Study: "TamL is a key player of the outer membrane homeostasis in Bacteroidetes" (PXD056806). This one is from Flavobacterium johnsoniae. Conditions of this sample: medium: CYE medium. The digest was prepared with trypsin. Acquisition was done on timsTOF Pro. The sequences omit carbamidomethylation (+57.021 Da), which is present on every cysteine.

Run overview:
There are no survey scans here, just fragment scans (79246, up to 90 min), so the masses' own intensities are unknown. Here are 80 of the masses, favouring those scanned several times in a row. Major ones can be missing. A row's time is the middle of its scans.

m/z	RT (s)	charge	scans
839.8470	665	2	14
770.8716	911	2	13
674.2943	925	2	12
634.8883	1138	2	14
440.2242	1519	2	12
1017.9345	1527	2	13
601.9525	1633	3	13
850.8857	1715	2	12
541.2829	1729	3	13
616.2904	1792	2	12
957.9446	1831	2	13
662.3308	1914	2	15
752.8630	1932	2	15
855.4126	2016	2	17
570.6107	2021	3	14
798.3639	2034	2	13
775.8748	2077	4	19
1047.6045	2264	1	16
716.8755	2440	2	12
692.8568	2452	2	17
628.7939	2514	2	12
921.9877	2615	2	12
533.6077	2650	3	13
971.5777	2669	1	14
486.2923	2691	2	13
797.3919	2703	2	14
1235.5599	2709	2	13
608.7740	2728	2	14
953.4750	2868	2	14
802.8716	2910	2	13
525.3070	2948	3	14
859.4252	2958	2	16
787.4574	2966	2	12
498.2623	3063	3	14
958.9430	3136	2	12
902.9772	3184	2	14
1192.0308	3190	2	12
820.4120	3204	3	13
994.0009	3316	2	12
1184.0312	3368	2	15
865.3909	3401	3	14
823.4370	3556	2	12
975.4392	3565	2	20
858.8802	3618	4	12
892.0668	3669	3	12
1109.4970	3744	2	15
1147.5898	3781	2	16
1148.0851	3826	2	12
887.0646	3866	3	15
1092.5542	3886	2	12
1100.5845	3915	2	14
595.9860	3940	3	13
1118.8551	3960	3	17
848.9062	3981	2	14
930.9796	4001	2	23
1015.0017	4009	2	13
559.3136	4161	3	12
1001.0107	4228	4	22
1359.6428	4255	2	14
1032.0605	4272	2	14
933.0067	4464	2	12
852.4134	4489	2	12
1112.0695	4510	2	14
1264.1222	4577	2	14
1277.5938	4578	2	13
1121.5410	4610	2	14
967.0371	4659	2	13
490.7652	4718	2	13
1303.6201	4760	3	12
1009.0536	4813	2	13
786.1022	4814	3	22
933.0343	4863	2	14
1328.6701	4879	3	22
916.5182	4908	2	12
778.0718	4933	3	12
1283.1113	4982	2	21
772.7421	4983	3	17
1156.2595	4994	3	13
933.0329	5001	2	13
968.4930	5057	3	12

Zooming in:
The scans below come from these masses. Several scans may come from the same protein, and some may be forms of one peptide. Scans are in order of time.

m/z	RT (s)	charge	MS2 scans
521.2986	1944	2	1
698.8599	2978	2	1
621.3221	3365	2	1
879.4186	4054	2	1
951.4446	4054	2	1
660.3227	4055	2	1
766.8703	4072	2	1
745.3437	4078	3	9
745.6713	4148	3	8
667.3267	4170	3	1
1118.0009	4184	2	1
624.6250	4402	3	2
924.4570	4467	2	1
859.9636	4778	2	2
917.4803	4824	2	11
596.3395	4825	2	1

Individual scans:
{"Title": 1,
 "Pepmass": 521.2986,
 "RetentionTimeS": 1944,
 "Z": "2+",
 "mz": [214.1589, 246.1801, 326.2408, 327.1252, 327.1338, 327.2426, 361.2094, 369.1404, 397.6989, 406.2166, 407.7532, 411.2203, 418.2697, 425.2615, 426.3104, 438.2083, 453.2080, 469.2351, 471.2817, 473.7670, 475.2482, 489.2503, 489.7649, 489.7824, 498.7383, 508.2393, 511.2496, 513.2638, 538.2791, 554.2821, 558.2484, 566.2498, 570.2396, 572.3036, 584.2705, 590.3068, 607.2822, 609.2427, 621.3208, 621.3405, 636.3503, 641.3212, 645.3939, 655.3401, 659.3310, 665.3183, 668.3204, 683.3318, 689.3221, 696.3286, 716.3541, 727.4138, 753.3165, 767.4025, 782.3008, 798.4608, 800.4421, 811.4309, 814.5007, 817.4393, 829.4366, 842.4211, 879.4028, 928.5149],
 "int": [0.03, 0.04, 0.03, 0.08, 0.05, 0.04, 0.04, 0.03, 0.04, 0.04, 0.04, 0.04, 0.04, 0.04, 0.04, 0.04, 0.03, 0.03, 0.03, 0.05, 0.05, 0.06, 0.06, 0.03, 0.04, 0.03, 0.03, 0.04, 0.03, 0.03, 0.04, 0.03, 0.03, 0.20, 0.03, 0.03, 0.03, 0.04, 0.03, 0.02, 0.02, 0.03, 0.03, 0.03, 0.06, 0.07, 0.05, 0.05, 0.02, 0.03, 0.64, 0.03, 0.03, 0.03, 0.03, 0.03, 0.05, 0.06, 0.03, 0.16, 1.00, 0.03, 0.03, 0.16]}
Explained peaks: [(246.1801, "y2"), (326.2408, "b3"), (361.2094, "y3"), (406.2166, "y8-H2O++"), (475.2482, "y4"), (572.3036, "y5"), (641.3212, "y6-H2O"), (659.3310, "y6"), (716.3541, "y7"), (811.4309, "y8-H2O"), (829.4366, "y8"), (928.5149, "y9")]
Ranking:
- IVIGSPNDVK	99%

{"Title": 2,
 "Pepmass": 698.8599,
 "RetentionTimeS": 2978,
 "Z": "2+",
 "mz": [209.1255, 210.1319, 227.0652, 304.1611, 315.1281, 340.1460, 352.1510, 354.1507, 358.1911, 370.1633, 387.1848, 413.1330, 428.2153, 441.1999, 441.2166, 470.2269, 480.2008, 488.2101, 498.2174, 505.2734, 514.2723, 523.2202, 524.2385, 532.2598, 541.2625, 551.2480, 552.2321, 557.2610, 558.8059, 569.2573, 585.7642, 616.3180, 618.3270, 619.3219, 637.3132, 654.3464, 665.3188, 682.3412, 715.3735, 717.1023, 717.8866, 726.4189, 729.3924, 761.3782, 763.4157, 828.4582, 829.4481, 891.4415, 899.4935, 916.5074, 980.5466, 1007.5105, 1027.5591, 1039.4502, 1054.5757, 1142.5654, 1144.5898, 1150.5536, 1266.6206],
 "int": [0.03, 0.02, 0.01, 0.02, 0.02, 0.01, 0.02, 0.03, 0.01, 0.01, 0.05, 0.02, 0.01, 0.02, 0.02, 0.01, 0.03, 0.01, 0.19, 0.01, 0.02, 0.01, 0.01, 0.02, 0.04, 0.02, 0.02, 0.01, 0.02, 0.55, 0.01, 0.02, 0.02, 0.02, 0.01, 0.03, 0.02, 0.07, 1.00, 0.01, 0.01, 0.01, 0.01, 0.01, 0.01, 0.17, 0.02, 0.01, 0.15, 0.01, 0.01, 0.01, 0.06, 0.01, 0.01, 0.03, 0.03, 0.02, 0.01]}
Explained peaks: no assignments
Ranking: unidentified

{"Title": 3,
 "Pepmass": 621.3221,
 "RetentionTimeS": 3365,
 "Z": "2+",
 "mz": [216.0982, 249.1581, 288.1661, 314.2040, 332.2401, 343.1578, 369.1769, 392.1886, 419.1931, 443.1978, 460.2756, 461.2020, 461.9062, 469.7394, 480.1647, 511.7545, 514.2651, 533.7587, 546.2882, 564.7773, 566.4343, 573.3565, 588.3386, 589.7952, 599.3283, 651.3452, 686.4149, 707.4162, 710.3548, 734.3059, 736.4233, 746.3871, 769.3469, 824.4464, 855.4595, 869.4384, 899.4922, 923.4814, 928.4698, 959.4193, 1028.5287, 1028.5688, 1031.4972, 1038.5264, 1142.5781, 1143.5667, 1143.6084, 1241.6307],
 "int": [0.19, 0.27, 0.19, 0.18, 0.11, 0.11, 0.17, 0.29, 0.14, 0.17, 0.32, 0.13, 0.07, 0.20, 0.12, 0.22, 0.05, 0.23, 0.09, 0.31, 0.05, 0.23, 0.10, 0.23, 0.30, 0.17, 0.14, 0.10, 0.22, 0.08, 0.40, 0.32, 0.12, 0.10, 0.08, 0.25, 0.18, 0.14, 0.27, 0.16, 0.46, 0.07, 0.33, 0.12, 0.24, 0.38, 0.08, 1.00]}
Explained peaks: [(314.2040, "y3-NH3"), (343.1578, "b3"), (460.2756, "y4"), (573.3565, "y5"), (736.4233, "y6"), (899.4922, "y7"), (1028.5287, "y8"), (1142.5781, "y9")]
Ranking:
- VNEYYIEALK	99%

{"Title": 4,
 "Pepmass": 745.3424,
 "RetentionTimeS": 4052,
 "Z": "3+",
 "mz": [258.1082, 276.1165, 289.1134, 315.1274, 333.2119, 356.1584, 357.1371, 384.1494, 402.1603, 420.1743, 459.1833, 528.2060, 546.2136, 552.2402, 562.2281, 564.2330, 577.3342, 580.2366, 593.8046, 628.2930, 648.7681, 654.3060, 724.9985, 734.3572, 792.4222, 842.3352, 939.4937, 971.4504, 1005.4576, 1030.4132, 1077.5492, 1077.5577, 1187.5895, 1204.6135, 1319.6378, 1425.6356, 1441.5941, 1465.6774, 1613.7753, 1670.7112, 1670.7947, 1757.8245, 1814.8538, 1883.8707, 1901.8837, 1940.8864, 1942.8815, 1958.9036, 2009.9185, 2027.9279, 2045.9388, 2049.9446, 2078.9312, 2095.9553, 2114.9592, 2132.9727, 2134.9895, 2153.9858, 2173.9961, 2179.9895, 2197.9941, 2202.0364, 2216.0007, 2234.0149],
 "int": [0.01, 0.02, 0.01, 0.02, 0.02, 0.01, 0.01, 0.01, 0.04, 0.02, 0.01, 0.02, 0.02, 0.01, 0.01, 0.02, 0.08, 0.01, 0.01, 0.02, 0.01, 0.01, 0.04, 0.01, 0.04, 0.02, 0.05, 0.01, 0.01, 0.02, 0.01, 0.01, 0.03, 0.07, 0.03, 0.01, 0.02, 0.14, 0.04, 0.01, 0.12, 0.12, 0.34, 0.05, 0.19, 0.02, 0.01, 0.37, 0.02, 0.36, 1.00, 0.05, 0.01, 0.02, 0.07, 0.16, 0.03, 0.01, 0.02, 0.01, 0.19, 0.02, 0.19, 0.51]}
Explained peaks: [(258.1082, "b3-H2O"), (276.1165, "b3"), (289.1134, "SGSG internal"), (315.1274, "b4-H2O"), (333.2119, "y3"), (402.1603, "b5-H2O"), (420.1743, "b5"), (459.1833, "b6-H2O"), (546.2136, "b7-H2O"), (564.2330, "b7"), (577.3342, "y5"), (593.8046, "y10-H2O++"), (792.4222, "y7"), (939.4937, "y8"), (971.4504, "y18-NH3++"), (1030.4132, "b11"), (1187.5895, "y10-NH3"), (1204.6135, "y10"), (1319.6378, "y11"), (1613.7753, "y13"), (1670.7947, "y14"), (1757.8245, "y15"), (1814.8538, "y16"), (1883.8707, "y17-H2O"), (1901.8837, "y17"), (1940.8864, "y18-H2O"), (1958.9036, "y18"), (2027.9279, "y19-H2O"), (2045.9388, "y19"), (2114.9592, "y20-H2O"), (2132.9727, "y20"), (2234.0149, "precursor")]
Ranking:
- TSSGSGSGFFDQHFSQPFSVK	99%

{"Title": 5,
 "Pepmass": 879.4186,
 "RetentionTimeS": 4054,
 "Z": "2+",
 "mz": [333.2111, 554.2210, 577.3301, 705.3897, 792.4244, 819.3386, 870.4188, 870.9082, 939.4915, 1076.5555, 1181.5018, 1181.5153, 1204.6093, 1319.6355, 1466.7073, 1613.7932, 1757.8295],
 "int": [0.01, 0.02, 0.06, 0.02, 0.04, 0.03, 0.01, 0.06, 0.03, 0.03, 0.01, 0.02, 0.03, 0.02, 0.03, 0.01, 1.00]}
Against scan 4, this peptide measures about 476.18 Da lighter. Shared peaks include scan 4's y3, y5, y7, y8, y10, y11 and y13. Moved by the same mass: that scan's b11 to 554.2210 (b5 here).
Explained peaks: [(333.2111, "y3"), (554.2210, "b5"), (577.3301, "y5"), (705.3897, "y6"), (792.4244, "y7"), (819.3386, "b7"), (870.4188, "precursor-H2O++"), (870.9082, "precursor-NH3++"), (939.4915, "y8"), (1076.5555, "y9"), (1181.5018, "b10"), (1204.6093, "y10"), (1319.6355, "y11"), (1466.7073, "y12"), (1613.7932, "y13"), (1757.8295, "precursor")]
Ranking:
- SGFFDQHFSQPFSVK	99%

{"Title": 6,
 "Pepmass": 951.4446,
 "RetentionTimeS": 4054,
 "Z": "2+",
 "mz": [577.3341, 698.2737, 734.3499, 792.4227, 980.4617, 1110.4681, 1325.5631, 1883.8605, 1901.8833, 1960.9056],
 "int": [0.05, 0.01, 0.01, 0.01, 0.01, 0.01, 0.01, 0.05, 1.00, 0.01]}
Against scan 5, this peptide measures about 144.05 Da heavier. Recurring here: scan 5's y5 and y7. Shifted by that mass: scan 5's b5 to 698.2737 (b7 here), b10 to 1325.5631 (b12 here).
Explained peaks: [(577.3341, "y5"), (698.2737, "b7"), (792.4227, "y7"), (1110.4681, "b10"), (1325.5631, "b12"), (1901.8833, "precursor")]
Ranking:
- SGSGFFDQHFSQPFSVK	60%

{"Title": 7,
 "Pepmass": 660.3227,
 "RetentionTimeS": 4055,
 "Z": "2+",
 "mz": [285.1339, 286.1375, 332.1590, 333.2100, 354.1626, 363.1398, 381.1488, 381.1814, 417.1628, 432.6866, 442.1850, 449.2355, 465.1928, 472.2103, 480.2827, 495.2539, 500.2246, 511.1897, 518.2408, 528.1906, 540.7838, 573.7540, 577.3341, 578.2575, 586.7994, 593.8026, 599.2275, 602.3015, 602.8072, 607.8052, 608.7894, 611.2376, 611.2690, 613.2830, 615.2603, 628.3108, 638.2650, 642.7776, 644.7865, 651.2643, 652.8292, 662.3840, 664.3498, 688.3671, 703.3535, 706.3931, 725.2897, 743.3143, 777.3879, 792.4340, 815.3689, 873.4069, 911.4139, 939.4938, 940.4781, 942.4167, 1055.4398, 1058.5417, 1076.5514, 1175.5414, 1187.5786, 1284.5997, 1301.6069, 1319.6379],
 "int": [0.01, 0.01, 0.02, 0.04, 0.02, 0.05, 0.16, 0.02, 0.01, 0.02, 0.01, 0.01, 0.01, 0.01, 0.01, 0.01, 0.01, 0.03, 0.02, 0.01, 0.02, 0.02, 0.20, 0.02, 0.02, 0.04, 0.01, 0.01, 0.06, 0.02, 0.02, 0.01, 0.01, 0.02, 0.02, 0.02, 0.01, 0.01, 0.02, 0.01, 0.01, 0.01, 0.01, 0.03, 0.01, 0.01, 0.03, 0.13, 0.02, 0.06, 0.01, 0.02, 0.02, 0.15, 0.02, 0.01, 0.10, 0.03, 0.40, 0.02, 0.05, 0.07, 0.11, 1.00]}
Compared with scan 5, this peptide measures about 438.19 Da lighter. The peaks in common include scan 5's y3, y5, y7, y8 and y9. Shifted by that mass: scan 5's b7 to 381.1488 (b3 here), b10 to 743.3143 (b6 here).
Explained peaks: [(285.1339, "HF internal"), (332.1590, "PFS internal"), (333.2100, "y3"), (363.1398, "b3-H2O"), (381.1488, "b3"), (480.2827, "y4"), (500.2246, "QHFS internal"), (511.1897, "b4-NH3"), (577.3341, "y5"), (578.2575, "b10-H2O++"), (593.8026, "y10-H2O++"), (602.8072, "y10++"), (615.2603, "b5"), (688.3671, "y6-NH3"), (725.2897, "b6-H2O"), (743.3143, "b6"), (792.4340, "y7"), (939.4938, "y8"), (1058.5417, "y9-H2O"), (1076.5514, "y9"), (1187.5786, "y10-NH3"), (1319.6379, "precursor")]
Ranking:
- DQHFSQPFSVK	99%

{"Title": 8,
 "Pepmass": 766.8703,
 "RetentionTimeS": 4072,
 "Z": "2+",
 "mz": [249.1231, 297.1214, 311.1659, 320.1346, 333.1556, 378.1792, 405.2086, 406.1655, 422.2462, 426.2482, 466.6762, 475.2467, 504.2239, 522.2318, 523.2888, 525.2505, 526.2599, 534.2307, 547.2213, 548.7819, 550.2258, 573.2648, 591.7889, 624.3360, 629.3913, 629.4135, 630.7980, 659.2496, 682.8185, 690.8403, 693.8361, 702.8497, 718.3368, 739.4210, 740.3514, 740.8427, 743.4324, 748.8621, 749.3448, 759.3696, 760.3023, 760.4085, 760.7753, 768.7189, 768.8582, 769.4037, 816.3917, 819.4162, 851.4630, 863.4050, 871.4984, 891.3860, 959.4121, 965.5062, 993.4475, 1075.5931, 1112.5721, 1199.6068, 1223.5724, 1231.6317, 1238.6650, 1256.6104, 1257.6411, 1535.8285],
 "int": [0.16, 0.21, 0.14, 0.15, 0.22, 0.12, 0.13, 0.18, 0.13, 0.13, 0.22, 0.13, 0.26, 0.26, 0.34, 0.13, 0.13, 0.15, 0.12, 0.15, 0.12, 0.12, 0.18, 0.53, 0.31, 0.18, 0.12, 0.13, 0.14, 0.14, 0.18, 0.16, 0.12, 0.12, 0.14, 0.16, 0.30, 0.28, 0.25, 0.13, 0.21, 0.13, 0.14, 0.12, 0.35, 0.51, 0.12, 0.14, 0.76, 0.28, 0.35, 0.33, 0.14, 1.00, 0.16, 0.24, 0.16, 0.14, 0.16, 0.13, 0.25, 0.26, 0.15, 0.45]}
Explained peaks: [(249.1231, "a2"), (523.2888, "y4"), (550.2258, "b5-H2O"), (591.7889, "y10-NH3++"), (624.3360, "y5"), (693.8361, "y12-NH3++"), (851.4630, "y7"), (965.5062, "y8"), (1112.5721, "y9"), (1199.6068, "y10")]
Ranking:
- EFGSFNNLTTQFK	99%

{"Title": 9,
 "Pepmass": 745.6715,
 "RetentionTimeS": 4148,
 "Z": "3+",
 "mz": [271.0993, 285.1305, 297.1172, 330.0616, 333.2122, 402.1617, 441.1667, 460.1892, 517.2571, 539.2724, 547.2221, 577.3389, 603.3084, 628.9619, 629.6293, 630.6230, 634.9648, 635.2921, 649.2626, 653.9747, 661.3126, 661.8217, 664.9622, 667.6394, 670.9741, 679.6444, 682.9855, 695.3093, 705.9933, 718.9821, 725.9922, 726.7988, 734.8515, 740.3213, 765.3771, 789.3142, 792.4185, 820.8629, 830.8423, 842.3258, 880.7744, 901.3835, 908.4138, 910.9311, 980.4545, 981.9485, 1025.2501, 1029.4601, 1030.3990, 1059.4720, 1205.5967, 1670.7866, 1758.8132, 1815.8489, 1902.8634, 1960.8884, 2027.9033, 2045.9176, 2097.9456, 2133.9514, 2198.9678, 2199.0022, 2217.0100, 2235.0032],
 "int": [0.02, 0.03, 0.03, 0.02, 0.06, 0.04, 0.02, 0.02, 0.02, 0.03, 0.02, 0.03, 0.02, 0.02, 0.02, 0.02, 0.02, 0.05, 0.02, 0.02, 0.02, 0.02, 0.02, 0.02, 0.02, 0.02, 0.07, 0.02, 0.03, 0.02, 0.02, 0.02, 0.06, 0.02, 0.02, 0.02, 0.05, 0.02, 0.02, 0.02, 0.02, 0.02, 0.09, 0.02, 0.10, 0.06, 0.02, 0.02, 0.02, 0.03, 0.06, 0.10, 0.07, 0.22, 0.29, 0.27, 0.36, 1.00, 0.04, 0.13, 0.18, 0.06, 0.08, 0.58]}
Explained peaks: [(333.2122, "y3"), (402.1617, "b5-H2O"), (577.3389, "y5"), (603.3084, "y10++"), (792.4185, "y7"), (908.4138, "y16++"), (980.4545, "y18++"), (1030.3990, "b11"), (1205.5967, "y10"), (1758.8132, "y15"), (1815.8489, "y16"), (1902.8634, "y17"), (2133.9514, "y20"), (2235.0032, "precursor")]
Ranking:
- TSSGSGSGFFDQ[+0.9840]HFSQPFSVK	45%
- TSSGSGSGFFDQHFSQ[+0.9840]PFSVK	25%
Localization is not certain.

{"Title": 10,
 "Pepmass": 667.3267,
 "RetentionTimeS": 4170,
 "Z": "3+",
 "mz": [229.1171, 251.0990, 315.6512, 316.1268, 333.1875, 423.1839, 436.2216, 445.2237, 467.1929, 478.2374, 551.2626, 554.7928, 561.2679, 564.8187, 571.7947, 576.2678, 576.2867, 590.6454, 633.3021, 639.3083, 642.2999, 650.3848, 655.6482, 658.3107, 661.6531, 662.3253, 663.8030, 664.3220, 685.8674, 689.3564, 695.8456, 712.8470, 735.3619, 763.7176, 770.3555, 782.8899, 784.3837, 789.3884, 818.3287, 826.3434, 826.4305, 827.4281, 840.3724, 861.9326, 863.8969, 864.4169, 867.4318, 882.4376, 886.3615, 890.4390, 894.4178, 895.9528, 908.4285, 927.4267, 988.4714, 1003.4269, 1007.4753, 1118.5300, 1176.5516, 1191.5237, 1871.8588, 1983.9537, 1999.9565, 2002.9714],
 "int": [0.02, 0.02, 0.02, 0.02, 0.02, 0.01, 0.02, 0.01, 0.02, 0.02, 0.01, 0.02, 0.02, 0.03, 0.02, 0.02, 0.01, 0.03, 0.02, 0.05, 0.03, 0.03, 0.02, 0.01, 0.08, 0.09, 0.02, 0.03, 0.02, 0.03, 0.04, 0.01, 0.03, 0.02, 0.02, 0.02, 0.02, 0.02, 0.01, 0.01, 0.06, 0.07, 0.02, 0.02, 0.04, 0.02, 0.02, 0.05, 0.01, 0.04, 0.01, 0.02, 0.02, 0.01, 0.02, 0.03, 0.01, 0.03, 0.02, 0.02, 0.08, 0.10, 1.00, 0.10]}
Explained peaks: [(436.2216, "b4"), (478.2374, "y7++"), (551.2626, "y8-NH3++"), (576.2867, "y4"), (633.3021, "y9++"), (661.6531, "precursor-NH3+++"), (664.3220, "b6"), (689.3564, "y5"), (712.8470, "b12++"), (735.3619, "b7"), (782.8899, "y12++"), (826.4305, "y6"), (827.4281, "y6 iso1"), (864.4169, "y13++"), (882.4376, "b8"), (927.4267, "b15++"), (1118.5300, "y8"), (1871.8588, "y15"), (1999.9565, "precursor")]
Ranking:
- KGSYIDAFYEHINWEK	99%

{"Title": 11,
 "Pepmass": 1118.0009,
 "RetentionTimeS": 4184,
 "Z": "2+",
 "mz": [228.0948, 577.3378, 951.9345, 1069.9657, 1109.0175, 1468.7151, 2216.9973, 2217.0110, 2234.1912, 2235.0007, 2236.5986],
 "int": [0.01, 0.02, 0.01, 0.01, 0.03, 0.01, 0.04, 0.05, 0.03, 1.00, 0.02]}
Explained peaks: [(577.3378, "y5"), (951.9345, "y17++"), (1109.0175, "precursor-H2O++"), (2235.0007, "precursor")]
Ranking:
- TSSGSGSGFFDQ[+0.9840]HFSQPFSVK	25%
- TSSGSGSGFFDQHFSQ[+0.9840]PFSVK	25%
Localization is not certain.

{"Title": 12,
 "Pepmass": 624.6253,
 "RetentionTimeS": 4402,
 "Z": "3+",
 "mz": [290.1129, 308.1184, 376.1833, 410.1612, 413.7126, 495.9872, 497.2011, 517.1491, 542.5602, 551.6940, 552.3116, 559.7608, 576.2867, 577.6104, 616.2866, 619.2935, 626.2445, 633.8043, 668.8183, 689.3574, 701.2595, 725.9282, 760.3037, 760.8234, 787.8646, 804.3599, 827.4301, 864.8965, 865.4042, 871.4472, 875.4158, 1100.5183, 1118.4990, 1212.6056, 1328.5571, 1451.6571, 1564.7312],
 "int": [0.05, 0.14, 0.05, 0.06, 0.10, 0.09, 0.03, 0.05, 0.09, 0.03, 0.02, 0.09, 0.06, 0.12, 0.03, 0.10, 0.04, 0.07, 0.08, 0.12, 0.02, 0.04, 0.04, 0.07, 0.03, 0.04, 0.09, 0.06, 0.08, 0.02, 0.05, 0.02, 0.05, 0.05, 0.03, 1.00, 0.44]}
Compared with scan 10, the neutral mass is about 128.10 Da lighter. Recurring here: scan 10's y4 and y5. Moved by the same mass: scan 10's b4 to 308.1184 (b3 here).
Explained peaks: [(290.1129, "b3-H2O"), (308.1184, "b3"), (413.7126, "y6++"), (497.2011, "DAFY internal"), (559.7608, "y8++"), (576.2867, "y4"), (668.8183, "y10++"), (689.3574, "y5"), (1100.5183, "y8-H2O"), (1451.6571, "y11"), (1564.7312, "y12")]
Ranking:
- GSYIDAFYEHINWEK	99%

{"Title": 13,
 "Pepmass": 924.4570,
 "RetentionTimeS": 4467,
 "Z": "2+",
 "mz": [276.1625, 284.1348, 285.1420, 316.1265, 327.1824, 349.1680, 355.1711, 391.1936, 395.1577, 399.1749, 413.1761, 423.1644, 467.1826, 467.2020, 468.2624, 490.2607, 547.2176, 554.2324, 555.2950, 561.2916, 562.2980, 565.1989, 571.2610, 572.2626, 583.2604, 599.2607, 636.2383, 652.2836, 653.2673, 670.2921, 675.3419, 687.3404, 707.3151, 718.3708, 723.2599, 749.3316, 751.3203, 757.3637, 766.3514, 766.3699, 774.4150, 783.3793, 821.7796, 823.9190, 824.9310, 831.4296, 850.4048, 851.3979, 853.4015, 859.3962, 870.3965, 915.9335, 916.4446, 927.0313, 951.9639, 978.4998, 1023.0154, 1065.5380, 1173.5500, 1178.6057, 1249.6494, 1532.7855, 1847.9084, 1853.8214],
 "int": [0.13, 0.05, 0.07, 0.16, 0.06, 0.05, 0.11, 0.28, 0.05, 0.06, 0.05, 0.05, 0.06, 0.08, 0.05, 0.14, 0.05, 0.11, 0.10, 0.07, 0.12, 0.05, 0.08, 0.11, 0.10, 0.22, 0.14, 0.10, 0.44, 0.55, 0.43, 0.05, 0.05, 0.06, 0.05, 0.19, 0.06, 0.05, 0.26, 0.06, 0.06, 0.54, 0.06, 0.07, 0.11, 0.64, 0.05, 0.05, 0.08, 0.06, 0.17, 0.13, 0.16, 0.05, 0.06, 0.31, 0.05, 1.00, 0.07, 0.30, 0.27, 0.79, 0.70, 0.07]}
Explained peaks: [(276.1625, "y2"), (316.1265, "b3"), (391.1936, "y3"), (413.1761, "b4"), (468.2624, "PWAI internal"), (490.2607, "y4"), (555.2950, "PWAIS internal"), (561.2916, "y5"), (571.2610, "a5"), (599.2607, "b5"), (652.2836, "b6-H2O"), (653.2673, "b6-NH3"), (670.2921, "b6"), (675.3419, "y6"), (718.3708, "y13++"), (766.3514, "b7-NH3"), (774.4150, "y7"), (783.3793, "b7"), (823.9190, "y15++"), (831.4296, "y8"), (870.3965, "b8"), (915.9335, "precursor-NH3++"), (978.4998, "y9"), (1065.5380, "y10"), (1173.5500, "b11"), (1178.6057, "y11"), (1249.6494, "y12"), (1532.7855, "y14"), (1847.9084, "precursor")]
Ranking:
- SNNPWAISFGVNAVDTR	99%

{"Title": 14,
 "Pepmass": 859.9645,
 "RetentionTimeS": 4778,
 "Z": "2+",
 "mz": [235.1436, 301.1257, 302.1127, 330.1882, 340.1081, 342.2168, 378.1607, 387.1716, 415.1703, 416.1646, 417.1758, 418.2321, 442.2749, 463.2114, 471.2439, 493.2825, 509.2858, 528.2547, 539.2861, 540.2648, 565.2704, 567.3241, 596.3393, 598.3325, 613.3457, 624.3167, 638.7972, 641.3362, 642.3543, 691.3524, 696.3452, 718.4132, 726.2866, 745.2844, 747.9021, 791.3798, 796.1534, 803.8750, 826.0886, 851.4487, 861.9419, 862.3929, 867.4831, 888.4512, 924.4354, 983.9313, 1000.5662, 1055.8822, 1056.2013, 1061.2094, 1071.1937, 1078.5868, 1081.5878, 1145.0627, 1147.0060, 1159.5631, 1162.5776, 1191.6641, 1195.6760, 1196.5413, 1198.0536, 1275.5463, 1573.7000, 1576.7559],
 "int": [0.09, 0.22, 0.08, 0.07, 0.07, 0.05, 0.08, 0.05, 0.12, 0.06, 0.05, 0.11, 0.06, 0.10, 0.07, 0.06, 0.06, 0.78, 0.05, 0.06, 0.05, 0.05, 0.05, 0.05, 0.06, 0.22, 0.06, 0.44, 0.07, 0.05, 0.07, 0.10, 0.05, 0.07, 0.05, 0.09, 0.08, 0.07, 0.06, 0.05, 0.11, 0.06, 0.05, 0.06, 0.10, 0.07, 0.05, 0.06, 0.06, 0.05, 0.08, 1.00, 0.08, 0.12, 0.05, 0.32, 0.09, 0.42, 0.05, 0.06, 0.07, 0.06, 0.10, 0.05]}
Explained peaks: [(301.1257, "b2"), (387.1716, "a3"), (415.1703, "b3"), (418.2321, "y4"), (528.2547, "b4"), (596.3393, "y11++"), (613.3457, "a5"), (624.3167, "b5-NH3"), (641.3362, "b5"), (851.4487, "precursor-NH3++"), (1078.5868, "y10"), (1191.6641, "y11")]
Ranking:
- NWNILPSLSYIGVSR	75%

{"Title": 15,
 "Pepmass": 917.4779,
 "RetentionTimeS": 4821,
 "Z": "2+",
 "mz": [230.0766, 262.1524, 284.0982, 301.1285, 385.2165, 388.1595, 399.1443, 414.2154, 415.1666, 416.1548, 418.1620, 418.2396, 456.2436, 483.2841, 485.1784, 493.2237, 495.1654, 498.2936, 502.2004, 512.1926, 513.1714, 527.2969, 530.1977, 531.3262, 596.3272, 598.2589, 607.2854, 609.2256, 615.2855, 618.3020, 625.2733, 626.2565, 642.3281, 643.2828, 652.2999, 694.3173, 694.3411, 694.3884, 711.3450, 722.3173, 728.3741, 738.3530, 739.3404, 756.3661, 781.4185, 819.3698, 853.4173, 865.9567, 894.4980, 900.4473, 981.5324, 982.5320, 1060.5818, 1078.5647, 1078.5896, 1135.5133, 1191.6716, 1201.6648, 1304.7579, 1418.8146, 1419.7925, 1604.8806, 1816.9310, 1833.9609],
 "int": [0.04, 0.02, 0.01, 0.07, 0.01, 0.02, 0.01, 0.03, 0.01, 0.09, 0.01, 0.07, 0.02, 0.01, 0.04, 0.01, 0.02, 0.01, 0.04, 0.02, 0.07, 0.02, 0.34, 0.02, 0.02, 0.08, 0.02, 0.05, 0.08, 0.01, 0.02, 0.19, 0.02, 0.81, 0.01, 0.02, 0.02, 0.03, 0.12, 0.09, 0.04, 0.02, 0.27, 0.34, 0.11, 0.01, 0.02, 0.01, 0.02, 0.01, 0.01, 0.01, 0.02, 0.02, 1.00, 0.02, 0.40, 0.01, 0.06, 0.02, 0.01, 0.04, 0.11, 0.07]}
Explained peaks: [(230.0766, "b2"), (262.1524, "y2"), (301.1285, "NW internal"), (388.1595, "a3"), (414.2154, "WNI internal"), (416.1548, "b3"), (418.2396, "y4"), (502.2004, "a4"), (512.1926, "b4-H2O"), (513.1714, "b4-NH3"), (527.2969, "WNIL internal"), (530.1977, "b4"), (531.3262, "y5"), (615.2855, "a5"), (625.2733, "b5-H2O"), (626.2565, "b5-NH3"), (643.2828, "b5"), (694.3884, "y6"), (728.3741, "a6"), (738.3530, "b6-H2O"), (739.3404, "b6-NH3"), (756.3661, "b6"), (781.4185, "y7"), (853.4173, "b7"), (894.4980, "y8"), (981.5324, "y9"), (982.5320, "y9 iso1"), (1060.5818, "y10-H2O"), (1078.5896, "y10"), (1191.6716, "y11"), (1304.7579, "y12"), (1418.8146, "y13"), (1604.8806, "y14")]
Ranking:
- DNWNILPSLSYIGVSR	99%

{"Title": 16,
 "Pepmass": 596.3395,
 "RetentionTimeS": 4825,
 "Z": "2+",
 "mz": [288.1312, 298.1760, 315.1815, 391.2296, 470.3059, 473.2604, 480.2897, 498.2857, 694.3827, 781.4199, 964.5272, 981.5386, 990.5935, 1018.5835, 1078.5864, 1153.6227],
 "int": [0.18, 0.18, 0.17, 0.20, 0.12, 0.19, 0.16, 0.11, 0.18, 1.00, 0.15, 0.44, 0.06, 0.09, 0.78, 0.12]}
Compared with scan 15, this peptide measures about 642.28 Da lighter. Shared peaks include that scan's y6, y7, y9 and y10.
Explained peaks: [(298.1760, "b3"), (498.2857, "b5"), (694.3827, "y6"), (781.4199, "y7"), (981.5386, "y9"), (1078.5864, "y10")]
Ranking:
- LPSLSYIGVSR	99%

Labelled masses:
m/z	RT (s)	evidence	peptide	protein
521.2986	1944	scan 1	IVIGSPNDVK	Superoxide dismutase (A0A1M5PEC3)
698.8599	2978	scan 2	unlabelled	-
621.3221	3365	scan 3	VNEYYIEALK	Superoxide dismutase (A0A1M5PEC3)
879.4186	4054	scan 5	SGFFDQHFSQPFSVK	OmpA/MotB domain protein (A5FM39)
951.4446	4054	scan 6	SGSGFFDQHFSQPFSVK (uncertain)	OmpA/MotB domain protein (A5FM39), if the peptide is right
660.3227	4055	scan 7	DQHFSQPFSVK	OmpA/MotB domain protein (A5FM39)
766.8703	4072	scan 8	EFGSFNNLTTQFK	Superoxide dismutase (A0A1M5PEC3)
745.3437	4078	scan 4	TSSGSGSGFFDQHFSQPFSVK	OmpA/MotB domain protein (A5FM39)
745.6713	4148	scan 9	TSSGSGSGFFDQ[+0.9840]HFSQPFSVK (only a guess)	OmpA/MotB domain protein (A5FM39), if the peptide is right
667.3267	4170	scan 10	KGSYIDAFYEHINWEK	Superoxide dismutase (A0A1M5PEC3)
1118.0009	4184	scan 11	TSSGSGSGFFDQ[+0.9840]HFSQPFSVK (only a guess)	OmpA/MotB domain protein (A5FM39), if the peptide is right
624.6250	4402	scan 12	GSYIDAFYEHINWEK	Superoxide dismutase (A0A1M5PEC3)
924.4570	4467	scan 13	SNNPWAISFGVNAVDTR	OmpA/MotB domain protein (A5FM39)
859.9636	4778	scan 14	NWNILPSLSYIGVSR (uncertain)	OmpA/MotB domain protein (A5FM39), if the peptide is right
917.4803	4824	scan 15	DNWNILPSLSYIGVSR	OmpA/MotB domain protein (A5FM39)
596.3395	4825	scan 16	LPSLSYIGVSR	OmpA/MotB domain protein (A5FM39)

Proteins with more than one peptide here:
- Scans 1, 3, 8, 10 and 12: 5 peptides of Superoxide dismutase (SAMN05444388_105342, A0A1M5PEC3). These scans cover residues 41-50, 155-167 and 230-255 of its 260 residues.
- Scans 4, 5, 7, 13, 15 and 16: 6 peptides of OmpA/MotB domain protein (Fjoh_0697, A5FM39). These scans cover residues 24-77 of its 487 residues. Scans 6, 9, 11 and 14 may belong here too.